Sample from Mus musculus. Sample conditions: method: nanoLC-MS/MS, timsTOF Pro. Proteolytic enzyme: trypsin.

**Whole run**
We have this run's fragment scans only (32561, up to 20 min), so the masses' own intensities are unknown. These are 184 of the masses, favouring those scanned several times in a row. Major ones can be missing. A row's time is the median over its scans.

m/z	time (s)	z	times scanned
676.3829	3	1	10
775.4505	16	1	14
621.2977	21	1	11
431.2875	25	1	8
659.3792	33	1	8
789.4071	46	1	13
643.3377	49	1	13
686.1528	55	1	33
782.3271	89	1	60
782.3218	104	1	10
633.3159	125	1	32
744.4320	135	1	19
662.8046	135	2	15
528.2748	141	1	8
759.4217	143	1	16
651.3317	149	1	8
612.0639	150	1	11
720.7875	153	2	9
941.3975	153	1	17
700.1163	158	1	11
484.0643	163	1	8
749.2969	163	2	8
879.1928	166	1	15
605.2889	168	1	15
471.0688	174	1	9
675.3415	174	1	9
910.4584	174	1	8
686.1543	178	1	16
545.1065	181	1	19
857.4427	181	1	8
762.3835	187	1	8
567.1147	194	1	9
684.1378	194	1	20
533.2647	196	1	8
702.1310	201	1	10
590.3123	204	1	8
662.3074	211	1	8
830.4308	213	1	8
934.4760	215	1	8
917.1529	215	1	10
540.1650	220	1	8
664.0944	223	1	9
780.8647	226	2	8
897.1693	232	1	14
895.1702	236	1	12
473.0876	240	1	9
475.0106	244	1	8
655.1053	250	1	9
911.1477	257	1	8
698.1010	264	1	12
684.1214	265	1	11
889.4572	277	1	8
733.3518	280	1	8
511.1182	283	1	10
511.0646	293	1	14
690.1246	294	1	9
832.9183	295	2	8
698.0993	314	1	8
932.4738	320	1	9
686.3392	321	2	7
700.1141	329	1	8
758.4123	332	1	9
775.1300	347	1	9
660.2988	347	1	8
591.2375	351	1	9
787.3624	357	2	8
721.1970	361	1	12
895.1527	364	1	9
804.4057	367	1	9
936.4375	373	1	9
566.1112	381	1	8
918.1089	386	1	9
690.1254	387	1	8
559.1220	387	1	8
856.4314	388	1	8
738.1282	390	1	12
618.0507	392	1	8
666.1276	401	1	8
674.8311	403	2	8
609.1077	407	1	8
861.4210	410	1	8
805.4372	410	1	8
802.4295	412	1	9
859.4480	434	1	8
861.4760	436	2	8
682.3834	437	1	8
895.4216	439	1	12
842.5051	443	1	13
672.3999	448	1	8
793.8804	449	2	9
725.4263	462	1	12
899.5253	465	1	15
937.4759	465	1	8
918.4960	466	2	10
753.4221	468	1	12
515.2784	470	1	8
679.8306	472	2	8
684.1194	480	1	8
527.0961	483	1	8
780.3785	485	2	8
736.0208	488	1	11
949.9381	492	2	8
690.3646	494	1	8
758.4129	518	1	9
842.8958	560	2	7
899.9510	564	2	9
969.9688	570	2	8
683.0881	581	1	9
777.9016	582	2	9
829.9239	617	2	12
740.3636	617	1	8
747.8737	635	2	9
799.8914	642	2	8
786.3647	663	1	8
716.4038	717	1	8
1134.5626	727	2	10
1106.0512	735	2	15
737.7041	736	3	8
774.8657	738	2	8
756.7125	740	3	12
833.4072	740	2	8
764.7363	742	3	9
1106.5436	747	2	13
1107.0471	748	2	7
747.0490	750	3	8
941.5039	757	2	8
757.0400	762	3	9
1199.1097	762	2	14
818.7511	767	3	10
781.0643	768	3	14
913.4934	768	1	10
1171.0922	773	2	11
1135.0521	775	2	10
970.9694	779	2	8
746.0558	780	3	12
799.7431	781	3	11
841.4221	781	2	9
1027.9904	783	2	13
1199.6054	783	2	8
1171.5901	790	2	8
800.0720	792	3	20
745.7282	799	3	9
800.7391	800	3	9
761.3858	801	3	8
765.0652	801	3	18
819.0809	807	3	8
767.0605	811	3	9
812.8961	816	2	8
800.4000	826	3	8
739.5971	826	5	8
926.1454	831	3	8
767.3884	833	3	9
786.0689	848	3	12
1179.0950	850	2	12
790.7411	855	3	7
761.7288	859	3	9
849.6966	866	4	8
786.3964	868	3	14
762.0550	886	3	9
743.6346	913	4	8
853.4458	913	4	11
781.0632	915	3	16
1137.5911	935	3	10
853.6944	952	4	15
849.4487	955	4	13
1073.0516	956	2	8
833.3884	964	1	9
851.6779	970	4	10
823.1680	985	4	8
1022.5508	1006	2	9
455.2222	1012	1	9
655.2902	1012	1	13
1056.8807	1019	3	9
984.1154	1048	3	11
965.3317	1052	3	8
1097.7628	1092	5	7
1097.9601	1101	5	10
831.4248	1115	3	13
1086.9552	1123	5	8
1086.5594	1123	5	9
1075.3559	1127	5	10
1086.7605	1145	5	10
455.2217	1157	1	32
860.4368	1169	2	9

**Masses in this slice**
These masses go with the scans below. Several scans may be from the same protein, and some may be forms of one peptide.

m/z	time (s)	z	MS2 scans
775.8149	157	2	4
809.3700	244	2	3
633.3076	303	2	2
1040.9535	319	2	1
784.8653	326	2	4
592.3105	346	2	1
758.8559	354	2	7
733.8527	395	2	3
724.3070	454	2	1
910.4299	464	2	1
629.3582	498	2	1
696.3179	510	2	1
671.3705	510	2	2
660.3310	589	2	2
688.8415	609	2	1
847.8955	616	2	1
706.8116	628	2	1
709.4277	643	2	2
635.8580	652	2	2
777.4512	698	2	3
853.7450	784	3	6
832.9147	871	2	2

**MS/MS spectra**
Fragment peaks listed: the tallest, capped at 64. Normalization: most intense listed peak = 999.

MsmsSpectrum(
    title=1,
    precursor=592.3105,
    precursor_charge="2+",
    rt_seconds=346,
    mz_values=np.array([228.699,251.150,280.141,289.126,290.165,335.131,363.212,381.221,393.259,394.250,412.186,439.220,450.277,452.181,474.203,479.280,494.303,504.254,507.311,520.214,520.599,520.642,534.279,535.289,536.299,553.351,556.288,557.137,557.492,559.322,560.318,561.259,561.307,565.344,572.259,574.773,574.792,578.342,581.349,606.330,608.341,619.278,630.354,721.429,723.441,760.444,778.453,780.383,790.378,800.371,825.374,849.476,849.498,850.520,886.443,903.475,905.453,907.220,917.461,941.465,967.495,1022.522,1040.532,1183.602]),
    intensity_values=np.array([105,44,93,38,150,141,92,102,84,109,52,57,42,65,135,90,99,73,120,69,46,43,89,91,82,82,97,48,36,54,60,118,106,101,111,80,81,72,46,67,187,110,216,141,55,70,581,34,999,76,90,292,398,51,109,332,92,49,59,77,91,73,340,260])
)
Peak identities:
- 335.13: b2+
- 363.21: y3-H2O+
- 381.22: y3+
- 494.30: y4+
- 520.21: b5+
- 565.34: y5+
- 619.28: b6+
- 721.43: y7+
- 778.45: y8+
- 849.50: y9+
Candidates, best first:
  [Carbamidomethyl]-NYAGGVALHPK (about even)
From: Disintegrin and metalloproteinase domain-containing protein 2 (Adam2, Q60718), if the peptide is right

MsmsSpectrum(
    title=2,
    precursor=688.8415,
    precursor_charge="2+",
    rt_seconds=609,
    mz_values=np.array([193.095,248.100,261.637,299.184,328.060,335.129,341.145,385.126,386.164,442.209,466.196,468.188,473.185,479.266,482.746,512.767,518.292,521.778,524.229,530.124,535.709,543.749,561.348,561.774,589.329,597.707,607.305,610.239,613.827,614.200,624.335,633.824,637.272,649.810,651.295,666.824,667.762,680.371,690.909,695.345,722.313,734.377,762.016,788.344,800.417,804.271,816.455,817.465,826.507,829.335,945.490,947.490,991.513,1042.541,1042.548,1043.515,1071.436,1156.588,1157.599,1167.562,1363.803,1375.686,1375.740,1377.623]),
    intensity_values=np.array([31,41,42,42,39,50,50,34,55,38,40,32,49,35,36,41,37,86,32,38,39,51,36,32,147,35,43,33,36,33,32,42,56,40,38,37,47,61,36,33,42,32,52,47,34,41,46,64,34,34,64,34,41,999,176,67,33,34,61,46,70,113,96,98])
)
Peak identities:
- 193.10: a1+
- 335.13: b2+
- 512.77: y9-H2O++
- 518.29: y4+
- 521.78: y9++
- 589.33: y5+
- 788.34: b6+
- 816.46: y7+
- 945.49: y8+
- 1042.55: y9+
- 1156.59: y10+
Candidates, best first:
  [Carbamidomethyl]-YNPENLATLER (more likely than not)
From: Eukaryotic translation initiation factor 3 subunit K (Eif3k, Q9DBZ5), if the peptide is right

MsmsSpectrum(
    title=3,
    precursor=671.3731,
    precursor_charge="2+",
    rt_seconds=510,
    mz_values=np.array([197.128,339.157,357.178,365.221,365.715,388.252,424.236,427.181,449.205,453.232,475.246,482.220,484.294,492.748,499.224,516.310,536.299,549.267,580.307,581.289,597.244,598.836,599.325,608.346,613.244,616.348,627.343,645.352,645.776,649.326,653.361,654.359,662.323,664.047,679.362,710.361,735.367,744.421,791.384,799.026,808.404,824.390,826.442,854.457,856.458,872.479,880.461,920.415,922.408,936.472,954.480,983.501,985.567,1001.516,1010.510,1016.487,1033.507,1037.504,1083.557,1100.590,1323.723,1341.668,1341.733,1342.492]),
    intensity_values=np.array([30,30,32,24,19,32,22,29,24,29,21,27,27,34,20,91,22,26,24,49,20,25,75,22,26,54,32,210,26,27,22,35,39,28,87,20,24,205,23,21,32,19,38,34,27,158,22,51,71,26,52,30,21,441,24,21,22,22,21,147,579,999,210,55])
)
Peak identities:
- 388.25: y3+
- 453.23: b4-NH3+
- 492.75: y8-NH3++
- 516.31: y4+
- 580.31: b5-H2O+
- 581.29: b5-NH3+
- 627.34: y5-H2O+
- 645.35: y5+
- 679.36: b6-H2O+
- 744.42: y6+
- 808.40: b7-H2O+
- 854.46: y7-H2O+
- 872.48: y7+
- 936.47: b8-H2O+
- 954.48: b8+
- 983.50: y8-H2O+
- 1001.52: y8+
- 1083.56: y9-NH3+
- 1100.59: y9+
- 1341.73: precursor+
Candidates, best first:
  QLVEQVEQIQK (almost certain)
From: Transmembrane emp24 domain-containing protein 9 (Tmed9, Q99KF1)

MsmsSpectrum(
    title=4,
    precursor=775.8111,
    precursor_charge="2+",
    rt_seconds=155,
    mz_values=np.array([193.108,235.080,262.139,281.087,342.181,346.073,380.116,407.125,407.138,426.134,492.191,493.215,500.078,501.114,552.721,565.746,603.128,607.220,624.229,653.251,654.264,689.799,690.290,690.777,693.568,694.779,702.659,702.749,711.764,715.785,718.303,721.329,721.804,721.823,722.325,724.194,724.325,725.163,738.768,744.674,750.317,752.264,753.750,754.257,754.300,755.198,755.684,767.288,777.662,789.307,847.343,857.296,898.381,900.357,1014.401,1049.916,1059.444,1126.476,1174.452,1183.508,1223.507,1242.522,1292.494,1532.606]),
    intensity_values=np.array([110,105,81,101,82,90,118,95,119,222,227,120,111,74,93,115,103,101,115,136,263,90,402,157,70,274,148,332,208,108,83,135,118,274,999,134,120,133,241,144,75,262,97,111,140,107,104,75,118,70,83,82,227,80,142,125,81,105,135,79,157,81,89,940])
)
Peak identities:
- 262.14: y2+
- 492.19: y4+
- 702.75: b12++
- 767.29: precursor-NH3++
- 1174.45: b10+
Candidates, best first:
  AVREDDEDEDDDK (about even)
From: Testican-1 (Spock1, Q62288), if the peptide is right

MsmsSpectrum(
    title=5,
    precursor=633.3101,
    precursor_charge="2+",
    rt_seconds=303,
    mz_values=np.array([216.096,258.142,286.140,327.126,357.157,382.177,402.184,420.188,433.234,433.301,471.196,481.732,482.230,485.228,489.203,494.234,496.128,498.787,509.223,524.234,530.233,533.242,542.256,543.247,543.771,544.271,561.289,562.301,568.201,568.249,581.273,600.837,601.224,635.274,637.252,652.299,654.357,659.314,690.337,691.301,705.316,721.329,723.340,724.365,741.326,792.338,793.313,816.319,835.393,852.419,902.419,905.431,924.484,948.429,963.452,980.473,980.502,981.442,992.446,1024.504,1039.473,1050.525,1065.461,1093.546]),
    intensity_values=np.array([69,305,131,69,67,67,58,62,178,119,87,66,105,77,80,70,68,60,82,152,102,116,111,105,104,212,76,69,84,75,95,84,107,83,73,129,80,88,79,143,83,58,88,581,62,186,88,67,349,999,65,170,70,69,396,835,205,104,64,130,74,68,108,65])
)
Peak identities:
- 216.10: QS internal
- 258.14: a2+
- 286.14: b2+
- 420.19: QQY internal
- 433.23: y4+
- 481.73: y8-H2O++
- 482.23: y8-NH3++
- 524.23: b4-H2O+
- 542.26: b4+
- 544.27: y5-NH3+
- 561.29: y5+
- 705.32: b5+
- 724.37: y6+
- 835.39: y7-NH3+
- 852.42: y7+
- 963.45: y8-NH3+
- 980.47: y8+
- 1093.55: y9+
Candidates, best first:
  [Carbamidomethyl]-DLQQYQSQAK (more likely than not)
  D[Carbamidomethyl]LQQYQSQAK (less likely)
From: Vesicle-trafficking protein SEC22b (Sec22b, O08547)

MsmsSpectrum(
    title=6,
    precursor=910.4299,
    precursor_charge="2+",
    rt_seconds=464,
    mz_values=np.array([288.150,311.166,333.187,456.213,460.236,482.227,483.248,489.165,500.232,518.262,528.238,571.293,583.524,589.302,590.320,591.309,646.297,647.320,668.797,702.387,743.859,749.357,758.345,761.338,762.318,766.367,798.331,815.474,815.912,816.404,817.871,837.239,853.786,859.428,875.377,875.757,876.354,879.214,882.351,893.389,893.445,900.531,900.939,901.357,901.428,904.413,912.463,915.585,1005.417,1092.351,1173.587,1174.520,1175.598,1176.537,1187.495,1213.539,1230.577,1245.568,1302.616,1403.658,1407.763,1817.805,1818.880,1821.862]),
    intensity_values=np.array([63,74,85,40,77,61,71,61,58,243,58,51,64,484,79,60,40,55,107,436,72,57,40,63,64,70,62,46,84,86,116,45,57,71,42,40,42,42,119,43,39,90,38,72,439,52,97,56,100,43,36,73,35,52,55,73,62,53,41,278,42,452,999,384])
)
Peak identities:
- 288.15: b3+
- 333.19: y3+
- 500.23: b5-NH3+
- 518.26: y5+
- 571.29: y6-H2O+
- 589.30: y6+
- 646.30: b6+
- 702.39: y7+
- 761.34: b7+
- 766.37: y14++
- 815.47: y8+
- 815.91: y15++
- 859.43: y16++
- 876.35: b8+
- 900.94: precursor-H2O++
- 901.43: precursor-NH3++
- 1173.59: y11+
- 1213.54: b11-NH3+
- 1230.58: b11+
- 1302.62: y12+
- 1403.66: y13+
- 1818.88: precursor+
Candidates, best first:
  TSVQTEDDQLIAGQSAR with an M+1 precursor (highly likely)
From: Catenin alpha-1 (Ctnna1, P26231) (or a close relative)

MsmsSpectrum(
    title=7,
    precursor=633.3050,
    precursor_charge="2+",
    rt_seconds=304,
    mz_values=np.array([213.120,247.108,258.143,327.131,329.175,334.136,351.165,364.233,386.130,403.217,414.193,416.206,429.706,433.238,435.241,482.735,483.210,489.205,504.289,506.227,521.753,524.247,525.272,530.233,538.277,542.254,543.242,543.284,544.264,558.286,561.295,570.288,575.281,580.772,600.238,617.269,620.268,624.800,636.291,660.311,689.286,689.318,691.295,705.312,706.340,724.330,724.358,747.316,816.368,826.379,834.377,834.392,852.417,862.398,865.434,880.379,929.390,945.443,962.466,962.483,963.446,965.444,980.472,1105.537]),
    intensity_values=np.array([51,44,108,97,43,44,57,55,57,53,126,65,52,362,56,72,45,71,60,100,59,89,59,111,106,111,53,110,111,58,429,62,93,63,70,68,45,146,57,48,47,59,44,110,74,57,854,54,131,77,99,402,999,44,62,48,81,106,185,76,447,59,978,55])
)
Peak identities:
- 258.14: a2+
- 414.19: b3+
- 433.24: y4+
- 524.25: b4-H2O+
- 538.28: y9-H2O++
- 542.25: b4+
- 543.28: y5-H2O+
- 544.26: y5-NH3+
- 561.30: y5+
- 705.31: b5+
- 706.34: y6-H2O+
- 724.36: y6+
- 852.42: y7+
- 962.47: y8-H2O+
- 963.45: y8-NH3+
- 980.47: y8+
Candidates, best first:
  [Carbamidomethyl]-DLQQYQSQAK (more likely than not)
From: Vesicle-trafficking protein SEC22b (Sec22b, O08547), if the peptide is right

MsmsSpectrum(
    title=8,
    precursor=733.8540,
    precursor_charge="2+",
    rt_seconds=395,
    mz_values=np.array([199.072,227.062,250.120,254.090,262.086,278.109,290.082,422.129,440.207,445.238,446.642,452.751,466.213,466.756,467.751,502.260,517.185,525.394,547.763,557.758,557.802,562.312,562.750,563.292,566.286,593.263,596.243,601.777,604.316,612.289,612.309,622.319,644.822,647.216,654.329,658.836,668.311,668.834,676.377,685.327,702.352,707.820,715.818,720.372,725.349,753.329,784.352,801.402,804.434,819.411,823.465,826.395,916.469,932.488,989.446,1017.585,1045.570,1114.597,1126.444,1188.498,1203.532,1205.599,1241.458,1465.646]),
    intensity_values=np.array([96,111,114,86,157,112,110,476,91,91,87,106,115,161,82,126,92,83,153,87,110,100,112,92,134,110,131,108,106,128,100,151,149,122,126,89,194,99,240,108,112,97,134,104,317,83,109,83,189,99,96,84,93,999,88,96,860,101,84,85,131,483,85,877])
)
Peak identities:
- 422.13: y3+
- 466.76: b8++
- 563.29: b5+
- 658.84: b11-H2O++
- 668.31: y11-H2O++
- 676.38: b6+
- 725.35: precursor-NH3++
- 804.43: b7+
- 932.49: b8+
- 1017.59: a9+
- 1045.57: b9+
- 1205.60: b10+
Candidates, best first:
  IPQSHIQQIC[Carbamidomethyl]EN (almost certain)
From: Glutathione S-transferase LANCL1 (Lancl1, O89112)

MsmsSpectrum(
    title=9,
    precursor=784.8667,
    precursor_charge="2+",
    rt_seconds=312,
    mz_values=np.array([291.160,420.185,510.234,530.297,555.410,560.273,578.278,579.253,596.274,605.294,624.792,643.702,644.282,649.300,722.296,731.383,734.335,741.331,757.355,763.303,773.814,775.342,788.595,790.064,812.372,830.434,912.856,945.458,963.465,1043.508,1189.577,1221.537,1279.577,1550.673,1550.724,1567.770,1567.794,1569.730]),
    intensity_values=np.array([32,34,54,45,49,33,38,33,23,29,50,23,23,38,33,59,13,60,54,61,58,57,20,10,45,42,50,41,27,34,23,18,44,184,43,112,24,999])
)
Peak identities:
- 560.27: y5-H2O+
- 578.28: y5+
- 644.28: b6+
- 757.36: b7+
- 812.37: y7+
- 1189.58: y10+
Candidates, best first:
  HGQGTYLYAE[Carbamidomethyl]TGSK (less likely)
From: Radial spoke head 1 homolog (Rsph1, Q8VIG3), if the peptide is right

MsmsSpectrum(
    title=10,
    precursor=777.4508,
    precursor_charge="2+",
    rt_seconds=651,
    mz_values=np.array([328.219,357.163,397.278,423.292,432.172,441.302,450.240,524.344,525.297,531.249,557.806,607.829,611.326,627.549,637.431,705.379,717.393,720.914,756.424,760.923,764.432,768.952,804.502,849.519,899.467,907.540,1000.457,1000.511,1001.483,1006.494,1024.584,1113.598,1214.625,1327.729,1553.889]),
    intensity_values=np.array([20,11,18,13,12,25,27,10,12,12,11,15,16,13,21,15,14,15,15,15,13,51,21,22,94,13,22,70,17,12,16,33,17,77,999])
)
Peak identities:
- 423.29: b4-H2O+
- 441.30: b4+
- 450.24: y8++
- 607.83: y11++
- 637.43: b6-H2O+
- 705.38: y7+
- 720.91: y13++
- 768.95: precursor-NH3++
- 849.52: b7+
- 899.47: y8+
- 1000.51: y9+
- 1113.60: y10+
- 1214.63: y11+
- 1327.73: y12+
- 1553.89: precursor+
Candidates, best first:
  LILTLTH[Carbamidomethyl]GSVVSTR (more likely than not)
From: Fatty acid-binding protein, heart (Fabp3, P11404), if the peptide is right

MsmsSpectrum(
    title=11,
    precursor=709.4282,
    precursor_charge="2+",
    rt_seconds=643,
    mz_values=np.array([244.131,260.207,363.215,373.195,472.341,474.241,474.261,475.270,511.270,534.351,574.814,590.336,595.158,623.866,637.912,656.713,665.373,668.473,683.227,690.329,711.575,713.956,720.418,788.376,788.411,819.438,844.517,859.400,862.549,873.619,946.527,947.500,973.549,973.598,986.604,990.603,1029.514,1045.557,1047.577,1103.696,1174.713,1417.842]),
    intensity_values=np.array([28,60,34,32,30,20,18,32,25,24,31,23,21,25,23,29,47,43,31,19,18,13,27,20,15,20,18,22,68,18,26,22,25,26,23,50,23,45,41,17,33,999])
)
Peak identities:
- 244.13: b3+
- 472.34: y4+
- 668.47: y6+
- 862.55: y8+
- 946.53: b10+
- 973.60: y9-NH3+
- 990.60: y9+
- 1103.70: y10+
- 1174.71: y11+
Candidates, best first:
  SGVALQHGPVVLLK (highly likely)
From: Epididymis-specific alpha-mannosidase (Man2b2, O54782)

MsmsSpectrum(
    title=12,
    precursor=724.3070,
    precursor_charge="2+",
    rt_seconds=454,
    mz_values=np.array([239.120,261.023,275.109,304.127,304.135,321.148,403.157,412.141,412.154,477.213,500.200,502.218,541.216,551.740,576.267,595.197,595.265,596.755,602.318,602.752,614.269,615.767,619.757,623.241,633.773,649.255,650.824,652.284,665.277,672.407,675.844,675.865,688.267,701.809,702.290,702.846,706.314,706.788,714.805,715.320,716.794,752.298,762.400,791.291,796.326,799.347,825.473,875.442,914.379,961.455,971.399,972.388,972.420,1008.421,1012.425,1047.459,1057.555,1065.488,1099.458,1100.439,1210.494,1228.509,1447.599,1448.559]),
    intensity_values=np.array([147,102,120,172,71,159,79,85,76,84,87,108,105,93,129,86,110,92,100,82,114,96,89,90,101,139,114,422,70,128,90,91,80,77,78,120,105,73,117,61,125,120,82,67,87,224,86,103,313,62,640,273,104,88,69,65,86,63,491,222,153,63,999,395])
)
Peak identities:
- 477.21: b3+
- 595.27: y4+
- 614.27: y10++
- 649.26: b5+
- 652.28: y5+
- 796.33: b6+
- 799.35: y6+
- 914.38: y7+
- 971.40: y8+
- 1099.46: y9+
- 1210.49: y10-NH3+
- 1447.60: precursor+
Candidates, best first:
  [Carbamidomethyl]-YQQGDFGYC[Carbamidomethyl]PR (highly likely)
From: Casein kinase II subunit beta (Csnk2b, P67871)

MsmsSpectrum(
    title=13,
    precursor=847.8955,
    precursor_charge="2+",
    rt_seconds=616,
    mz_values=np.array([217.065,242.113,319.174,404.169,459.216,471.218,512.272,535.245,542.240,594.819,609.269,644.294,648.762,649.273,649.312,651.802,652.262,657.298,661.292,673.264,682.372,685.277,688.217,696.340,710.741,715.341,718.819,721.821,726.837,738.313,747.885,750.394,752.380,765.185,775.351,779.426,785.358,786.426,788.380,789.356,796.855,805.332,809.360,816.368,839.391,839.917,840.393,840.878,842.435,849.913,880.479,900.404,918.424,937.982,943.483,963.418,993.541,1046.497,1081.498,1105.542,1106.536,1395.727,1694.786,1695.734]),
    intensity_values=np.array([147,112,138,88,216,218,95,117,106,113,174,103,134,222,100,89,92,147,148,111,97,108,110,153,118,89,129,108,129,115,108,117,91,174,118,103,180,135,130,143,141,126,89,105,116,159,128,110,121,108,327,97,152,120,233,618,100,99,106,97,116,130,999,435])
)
Peak identities:
- 319.17: y3+
- 535.25: y5+
- 652.26: y11-NH3++
- 963.42: y8+
Candidates, best first:
  IFINNEWQNSESGR with an M+1 precursor (less likely)
  EIC[Carbamidomethyl]NAYTELNDPVR with an M+1 precursor (less likely)
  IFIN[Deamidated]NEWQNSESGR (less likely)
From: Retinal dehydrogenase 2 (Aldh1a2, Q62148), if the peptide is right

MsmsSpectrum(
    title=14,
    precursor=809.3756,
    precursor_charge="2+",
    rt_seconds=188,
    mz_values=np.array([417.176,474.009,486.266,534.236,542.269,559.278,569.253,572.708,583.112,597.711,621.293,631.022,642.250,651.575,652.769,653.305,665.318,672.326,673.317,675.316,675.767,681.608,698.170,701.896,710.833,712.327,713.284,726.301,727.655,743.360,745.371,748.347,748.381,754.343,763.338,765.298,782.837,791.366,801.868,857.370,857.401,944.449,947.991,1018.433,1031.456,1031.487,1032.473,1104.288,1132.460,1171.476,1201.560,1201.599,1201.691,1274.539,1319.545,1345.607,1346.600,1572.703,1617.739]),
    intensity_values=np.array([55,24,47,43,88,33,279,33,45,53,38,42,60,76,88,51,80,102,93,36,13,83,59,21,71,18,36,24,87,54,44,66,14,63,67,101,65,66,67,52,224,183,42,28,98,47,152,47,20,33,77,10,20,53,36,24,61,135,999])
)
Peak identities: no ion series assigned
Candidates, best first: unknown

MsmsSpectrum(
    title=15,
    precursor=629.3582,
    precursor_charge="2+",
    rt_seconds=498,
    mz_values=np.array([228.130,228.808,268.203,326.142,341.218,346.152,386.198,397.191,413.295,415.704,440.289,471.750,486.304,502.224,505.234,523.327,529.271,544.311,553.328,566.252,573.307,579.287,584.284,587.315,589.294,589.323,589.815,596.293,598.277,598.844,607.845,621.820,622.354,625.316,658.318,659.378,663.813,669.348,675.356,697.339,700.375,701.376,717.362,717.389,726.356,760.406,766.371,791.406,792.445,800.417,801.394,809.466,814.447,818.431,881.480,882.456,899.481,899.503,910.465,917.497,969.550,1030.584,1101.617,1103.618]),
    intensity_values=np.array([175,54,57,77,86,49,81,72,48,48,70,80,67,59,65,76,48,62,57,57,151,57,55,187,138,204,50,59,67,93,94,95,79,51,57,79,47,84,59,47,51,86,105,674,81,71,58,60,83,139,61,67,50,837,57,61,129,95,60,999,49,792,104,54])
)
Peak identities:
- 228.13: b2+
- 341.22: b3+
- 386.20: NTGI internal
- 440.29: b4+
- 523.33: b5-H2O+
- 589.32: y6+
- 700.38: y8-NH3+
- 717.39: y8+
- 800.42: y9-H2O+
- 801.39: y9-NH3+
- 818.43: y9+
- 899.50: y10-H2O+
- 917.50: y10+
- 1030.58: y11+
- 1101.62: y12+
Candidates, best first:
  [Carbamidomethyl]-VAIVTGANTGIGK (highly likely)
From: Retinol dehydrogenase 11 (Rdh11, Q9QYF1)

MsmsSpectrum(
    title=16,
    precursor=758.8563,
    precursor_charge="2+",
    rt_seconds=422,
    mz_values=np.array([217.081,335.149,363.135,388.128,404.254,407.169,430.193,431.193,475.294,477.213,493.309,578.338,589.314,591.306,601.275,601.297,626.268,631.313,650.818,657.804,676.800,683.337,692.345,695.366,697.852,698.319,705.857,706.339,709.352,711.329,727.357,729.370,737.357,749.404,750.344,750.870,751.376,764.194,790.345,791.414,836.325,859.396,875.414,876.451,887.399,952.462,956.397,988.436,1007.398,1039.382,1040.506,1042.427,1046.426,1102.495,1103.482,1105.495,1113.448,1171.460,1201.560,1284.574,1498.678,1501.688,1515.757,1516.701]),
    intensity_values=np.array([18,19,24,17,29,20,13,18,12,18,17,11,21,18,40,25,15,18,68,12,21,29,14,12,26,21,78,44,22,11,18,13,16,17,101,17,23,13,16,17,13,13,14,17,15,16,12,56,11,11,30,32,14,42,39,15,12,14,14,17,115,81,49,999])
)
Peak identities:
- 217.08: b2+
- 404.25: y4+
- 475.29: y5+
- 601.28: y11++
- 650.82: y12++
- 676.80: b13-H2O++
- 709.35: y7-H2O+
- 750.34: precursor-NH3++
- 790.35: b7+
- 887.40: y8+
- 988.44: y9+
- 1042.43: b9+
- 1102.50: y10+
- 1113.45: b10+
- 1201.56: y11+
- 1516.70: precursor+
Candidates, best first:
  TDVVNTC[Carbamidomethyl]HDAGISK (almost certain)
From: RNA-splicing ligase RtcB homolog (Rtcb, Q99LF4)

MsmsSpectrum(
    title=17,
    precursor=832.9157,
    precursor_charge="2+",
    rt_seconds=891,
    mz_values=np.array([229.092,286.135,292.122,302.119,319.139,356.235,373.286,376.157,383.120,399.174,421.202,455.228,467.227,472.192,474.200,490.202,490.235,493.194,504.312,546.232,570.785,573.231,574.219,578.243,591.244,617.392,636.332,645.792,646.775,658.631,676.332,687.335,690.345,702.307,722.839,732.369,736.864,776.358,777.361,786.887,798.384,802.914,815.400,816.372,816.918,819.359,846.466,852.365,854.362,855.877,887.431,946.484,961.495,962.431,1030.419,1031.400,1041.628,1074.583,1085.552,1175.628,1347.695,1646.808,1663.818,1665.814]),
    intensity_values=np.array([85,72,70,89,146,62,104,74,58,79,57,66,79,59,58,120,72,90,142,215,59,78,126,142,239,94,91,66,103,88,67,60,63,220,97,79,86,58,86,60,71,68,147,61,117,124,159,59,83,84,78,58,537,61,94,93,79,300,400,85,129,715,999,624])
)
Peak identities: no ion series assigned
Candidates, best first: unassigned

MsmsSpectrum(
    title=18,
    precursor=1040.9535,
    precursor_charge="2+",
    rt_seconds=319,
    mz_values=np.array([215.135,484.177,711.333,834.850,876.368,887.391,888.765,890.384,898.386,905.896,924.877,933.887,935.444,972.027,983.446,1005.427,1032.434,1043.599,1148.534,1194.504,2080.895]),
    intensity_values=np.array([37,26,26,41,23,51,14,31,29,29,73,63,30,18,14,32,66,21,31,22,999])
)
Peak identities:
- 215.14: y2+
- 711.33: b7+
- 887.39: y8+
- 890.38: b17++
- 905.90: y17++
- 924.88: b18-H2O++
- 933.89: b18++
- 935.44: b9+
- 1005.43: y19++
- 1032.43: precursor-NH3++
- 1194.50: b12+
- 2080.90: precursor+
Candidates, best first:
  AAQSPQQHSSGDPTEEESPV (highly likely)
From: Monocarboxylate transporter 1 (Slc16a1, P53986)

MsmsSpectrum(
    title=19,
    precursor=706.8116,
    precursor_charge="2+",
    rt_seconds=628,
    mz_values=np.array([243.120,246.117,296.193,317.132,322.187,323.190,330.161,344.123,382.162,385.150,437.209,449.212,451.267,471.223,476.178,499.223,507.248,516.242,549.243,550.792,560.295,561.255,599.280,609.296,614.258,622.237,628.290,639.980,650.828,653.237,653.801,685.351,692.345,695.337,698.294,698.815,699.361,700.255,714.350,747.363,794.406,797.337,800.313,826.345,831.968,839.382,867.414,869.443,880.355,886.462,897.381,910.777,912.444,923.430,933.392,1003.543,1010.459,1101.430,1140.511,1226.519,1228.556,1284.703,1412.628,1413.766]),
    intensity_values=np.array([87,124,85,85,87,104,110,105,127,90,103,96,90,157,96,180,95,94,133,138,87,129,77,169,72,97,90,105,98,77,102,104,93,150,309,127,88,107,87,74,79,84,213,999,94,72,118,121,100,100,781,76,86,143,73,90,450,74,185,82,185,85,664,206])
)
Peak identities:
- 246.12: a2+
- 322.19: y2+
- 330.16: SEL internal
- 385.15: b3-H2O+
- 437.21: y3+
- 516.24: b4+
- 561.26: y10-H2O++
- 609.30: y5+
- 698.29: precursor-NH3++
- 826.35: y7+
- 880.36: y8-NH3+
- 897.38: y8+
- 1010.46: y9+
- 1226.52: y11+
Candidates, best first:
  WSELAGC[Carbamidomethyl]TADFR (almost certain)
From: Vesicular integral-membrane protein VIP36 (Lman2, Q9DBH5)

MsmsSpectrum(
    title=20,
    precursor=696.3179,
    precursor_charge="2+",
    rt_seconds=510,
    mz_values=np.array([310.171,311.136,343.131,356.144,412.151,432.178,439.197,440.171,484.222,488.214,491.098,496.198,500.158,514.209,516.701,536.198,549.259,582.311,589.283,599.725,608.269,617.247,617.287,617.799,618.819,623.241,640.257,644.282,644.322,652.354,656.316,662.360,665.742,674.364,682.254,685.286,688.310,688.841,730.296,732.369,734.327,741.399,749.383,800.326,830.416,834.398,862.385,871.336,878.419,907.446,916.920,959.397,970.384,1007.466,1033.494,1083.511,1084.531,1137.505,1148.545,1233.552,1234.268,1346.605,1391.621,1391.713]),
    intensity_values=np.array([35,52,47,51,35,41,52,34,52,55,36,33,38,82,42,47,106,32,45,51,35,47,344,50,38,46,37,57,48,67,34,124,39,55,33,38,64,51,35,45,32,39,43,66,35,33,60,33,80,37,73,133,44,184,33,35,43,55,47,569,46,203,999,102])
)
Peak identities:
- 356.14: PEE internal
- 496.20: b4-H2O+
- 514.21: b4+
- 549.26: y4+
- 608.27: y10-H2O++
- 617.29: y10++
- 662.36: y5+
- 730.30: b6+
- 732.37: y6-NH3+
- 749.38: y6+
- 878.42: y7+
- 1007.47: y8+
- 1233.55: y10+
- 1391.62: precursor+
Candidates, best first:
  [Carbamidomethyl]-TPEEESIDWTK (highly likely)
From: Vesicular integral-membrane protein VIP36 (Lman2, Q9DBH5)

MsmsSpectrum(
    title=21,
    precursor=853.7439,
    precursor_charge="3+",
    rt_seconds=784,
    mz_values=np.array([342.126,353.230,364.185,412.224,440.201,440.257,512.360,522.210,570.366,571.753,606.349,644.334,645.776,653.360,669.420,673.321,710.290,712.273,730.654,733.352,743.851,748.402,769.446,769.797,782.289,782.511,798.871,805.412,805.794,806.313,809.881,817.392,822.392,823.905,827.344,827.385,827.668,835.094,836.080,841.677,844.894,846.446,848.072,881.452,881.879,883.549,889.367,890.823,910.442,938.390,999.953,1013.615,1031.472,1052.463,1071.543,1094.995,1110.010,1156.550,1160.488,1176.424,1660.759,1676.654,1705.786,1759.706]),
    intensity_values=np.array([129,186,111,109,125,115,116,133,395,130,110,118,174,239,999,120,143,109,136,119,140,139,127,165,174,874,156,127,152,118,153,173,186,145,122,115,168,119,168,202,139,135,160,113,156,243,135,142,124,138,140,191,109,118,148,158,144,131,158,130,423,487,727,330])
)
Peak identities:
- 570.37: y5+
- 571.75: b10-H2O++
- 669.42: y6+
- 782.51: y7+
- 848.07: precursor-NH3+++
- 883.55: y8+
- 889.37: b15++
- 1031.47: b9+
- 1052.46: b18++
- 1160.49: b10+
- 1676.65: b14+
- 1759.71: b15-H2O+
Candidates, best first:
  LTDTERGEEEEEEETLVNIVPK (highly likely)
From: Radial spoke head 1 homolog (Rsph1, Q8VIG3)

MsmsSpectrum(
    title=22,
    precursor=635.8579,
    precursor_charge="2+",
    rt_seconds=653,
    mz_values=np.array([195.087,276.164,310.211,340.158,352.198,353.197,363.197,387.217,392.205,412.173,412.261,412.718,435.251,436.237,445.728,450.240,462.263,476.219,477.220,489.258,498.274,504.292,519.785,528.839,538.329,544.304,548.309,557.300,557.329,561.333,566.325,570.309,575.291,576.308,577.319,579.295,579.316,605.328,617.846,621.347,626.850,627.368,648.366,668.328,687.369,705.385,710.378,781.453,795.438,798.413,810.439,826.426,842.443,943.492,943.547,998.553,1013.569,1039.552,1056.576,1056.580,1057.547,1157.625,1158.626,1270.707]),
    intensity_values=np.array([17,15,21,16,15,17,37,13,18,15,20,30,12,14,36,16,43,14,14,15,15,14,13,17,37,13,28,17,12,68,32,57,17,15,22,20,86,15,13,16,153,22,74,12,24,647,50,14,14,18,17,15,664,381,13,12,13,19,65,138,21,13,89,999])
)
Peak identities:
- 195.09: HG internal
- 276.16: y2+
- 310.21: b3-H2O+
- 352.20: LTH internal
- 353.20: y7++
- 363.20: y3+
- 412.72: y8-H2O++
- 462.26: y4+
- 498.27: b10++
- 519.79: y10-H2O++
- 538.33: a5+
- 544.30: y5-NH3+
- 548.31: b5-H2O+
- 561.33: y5+
- 566.33: b5+
- 570.31: y11-H2O++
- 579.32: y11++
- 605.33: b6-H2O+
- 626.85: precursor-H2O++
- 648.37: y6+
- 687.37: y7-H2O+
- 705.39: y7+
- 710.38: b7+
- 842.44: y8+
- 943.49: y9+
- 1039.55: y10-NH3+
- 1056.58: y10+
- 1157.63: y11+
- 1270.71: precursor+
Candidates, best first:
  LTLTHGSVVSTR (almost certain)
From: Fatty acid-binding protein, heart (Fabp3, P11404)

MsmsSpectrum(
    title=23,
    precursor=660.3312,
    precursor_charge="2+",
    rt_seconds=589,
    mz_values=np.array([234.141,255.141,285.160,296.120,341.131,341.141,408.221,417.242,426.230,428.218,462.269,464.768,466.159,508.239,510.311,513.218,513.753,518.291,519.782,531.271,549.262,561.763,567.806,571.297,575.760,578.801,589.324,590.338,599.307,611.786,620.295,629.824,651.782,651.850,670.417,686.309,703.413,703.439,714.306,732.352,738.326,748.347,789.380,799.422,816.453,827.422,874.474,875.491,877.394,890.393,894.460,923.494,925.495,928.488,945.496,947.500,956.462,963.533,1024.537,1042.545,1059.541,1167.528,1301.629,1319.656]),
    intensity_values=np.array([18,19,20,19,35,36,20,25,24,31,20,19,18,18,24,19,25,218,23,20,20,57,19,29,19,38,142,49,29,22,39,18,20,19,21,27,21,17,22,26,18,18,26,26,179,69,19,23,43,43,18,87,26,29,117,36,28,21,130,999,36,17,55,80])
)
Peak identities:
- 341.14: NPE internal
- 417.24: y3+
- 518.29: y4+
- 578.80: y10++
- 589.32: y5+
- 714.31: b6-NH3+
- 799.42: y7-NH3+
- 816.45: y7+
- 945.50: y8+
- 1024.54: y9-H2O+
- 1042.55: y9+
- 1319.66: precursor+
Candidates, best first:
  YNPENLATLER (almost certain)
From: Eukaryotic translation initiation factor 3 subunit K (Eif3k, Q9DBZ5)

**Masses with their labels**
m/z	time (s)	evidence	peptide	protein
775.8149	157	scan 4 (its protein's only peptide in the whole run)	AVREDDEDEDDDK (only a guess)	Spock1, if the peptide is right (rests on one peptide)
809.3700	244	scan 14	unlabelled	-
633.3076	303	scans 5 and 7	[Carbamidomethyl]-DLQQYQSQAK (site uncertain)	Sec22b
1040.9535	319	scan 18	AAQSPQQHSSGDPTEEESPV	Slc16a1
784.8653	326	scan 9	HGQGTYLYAE[Carbamidomethyl]TGSK (only a guess)	Rsph1, if the peptide is right
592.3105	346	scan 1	[Carbamidomethyl]-NYAGGVALHPK (uncertain)	Adam2, if the peptide is right
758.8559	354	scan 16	TDVVNTC[Carbamidomethyl]HDAGISK	Rtcb
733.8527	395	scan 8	IPQSHIQQIC[Carbamidomethyl]EN	Lancl1
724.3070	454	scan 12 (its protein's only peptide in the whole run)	[Carbamidomethyl]-YQQGDFGYC[Carbamidomethyl]PR	Csnk2b (rests on one peptide)
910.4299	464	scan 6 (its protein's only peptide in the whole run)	TSVQTEDDQLIAGQSAR with an M+1 precursor	Ctnna1 (or a close relative) (rests on one peptide)
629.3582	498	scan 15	[Carbamidomethyl]-VAIVTGANTGIGK	Rdh11
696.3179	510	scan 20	[Carbamidomethyl]-TPEEESIDWTK	Lman2
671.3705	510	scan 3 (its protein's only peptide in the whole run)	QLVEQVEQIQK	Tmed9 (rests on one peptide)
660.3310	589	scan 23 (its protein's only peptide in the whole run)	YNPENLATLER	Eif3k (rests on one peptide)
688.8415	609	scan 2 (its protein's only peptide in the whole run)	[Carbamidomethyl]-YNPENLATLER (uncertain)	Eif3k, if the peptide is right (rests on one peptide)
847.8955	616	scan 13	IFINNEWQNSESGR with an M+1 precursor (only a guess)	Aldh1a2, if the peptide is right
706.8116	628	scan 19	WSELAGC[Carbamidomethyl]TADFR	Lman2
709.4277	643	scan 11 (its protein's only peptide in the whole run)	SGVALQHGPVVLLK	Man2b2 (rests on one peptide)
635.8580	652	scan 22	LTLTHGSVVSTR	Fabp3
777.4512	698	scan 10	LILTLTH[Carbamidomethyl]GSVVSTR (uncertain)	Fabp3, if the peptide is right
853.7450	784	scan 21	LTDTERGEEEEEEETLVNIVPK	Rsph1
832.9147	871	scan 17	unlabelled	-

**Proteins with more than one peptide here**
- Scans 19 and 20: 2 peptides of Vesicular integral-membrane protein VIP36 (Lman2, Q9DBH5). These scans cover residues 198-209 and 283-293 of its 358 residues.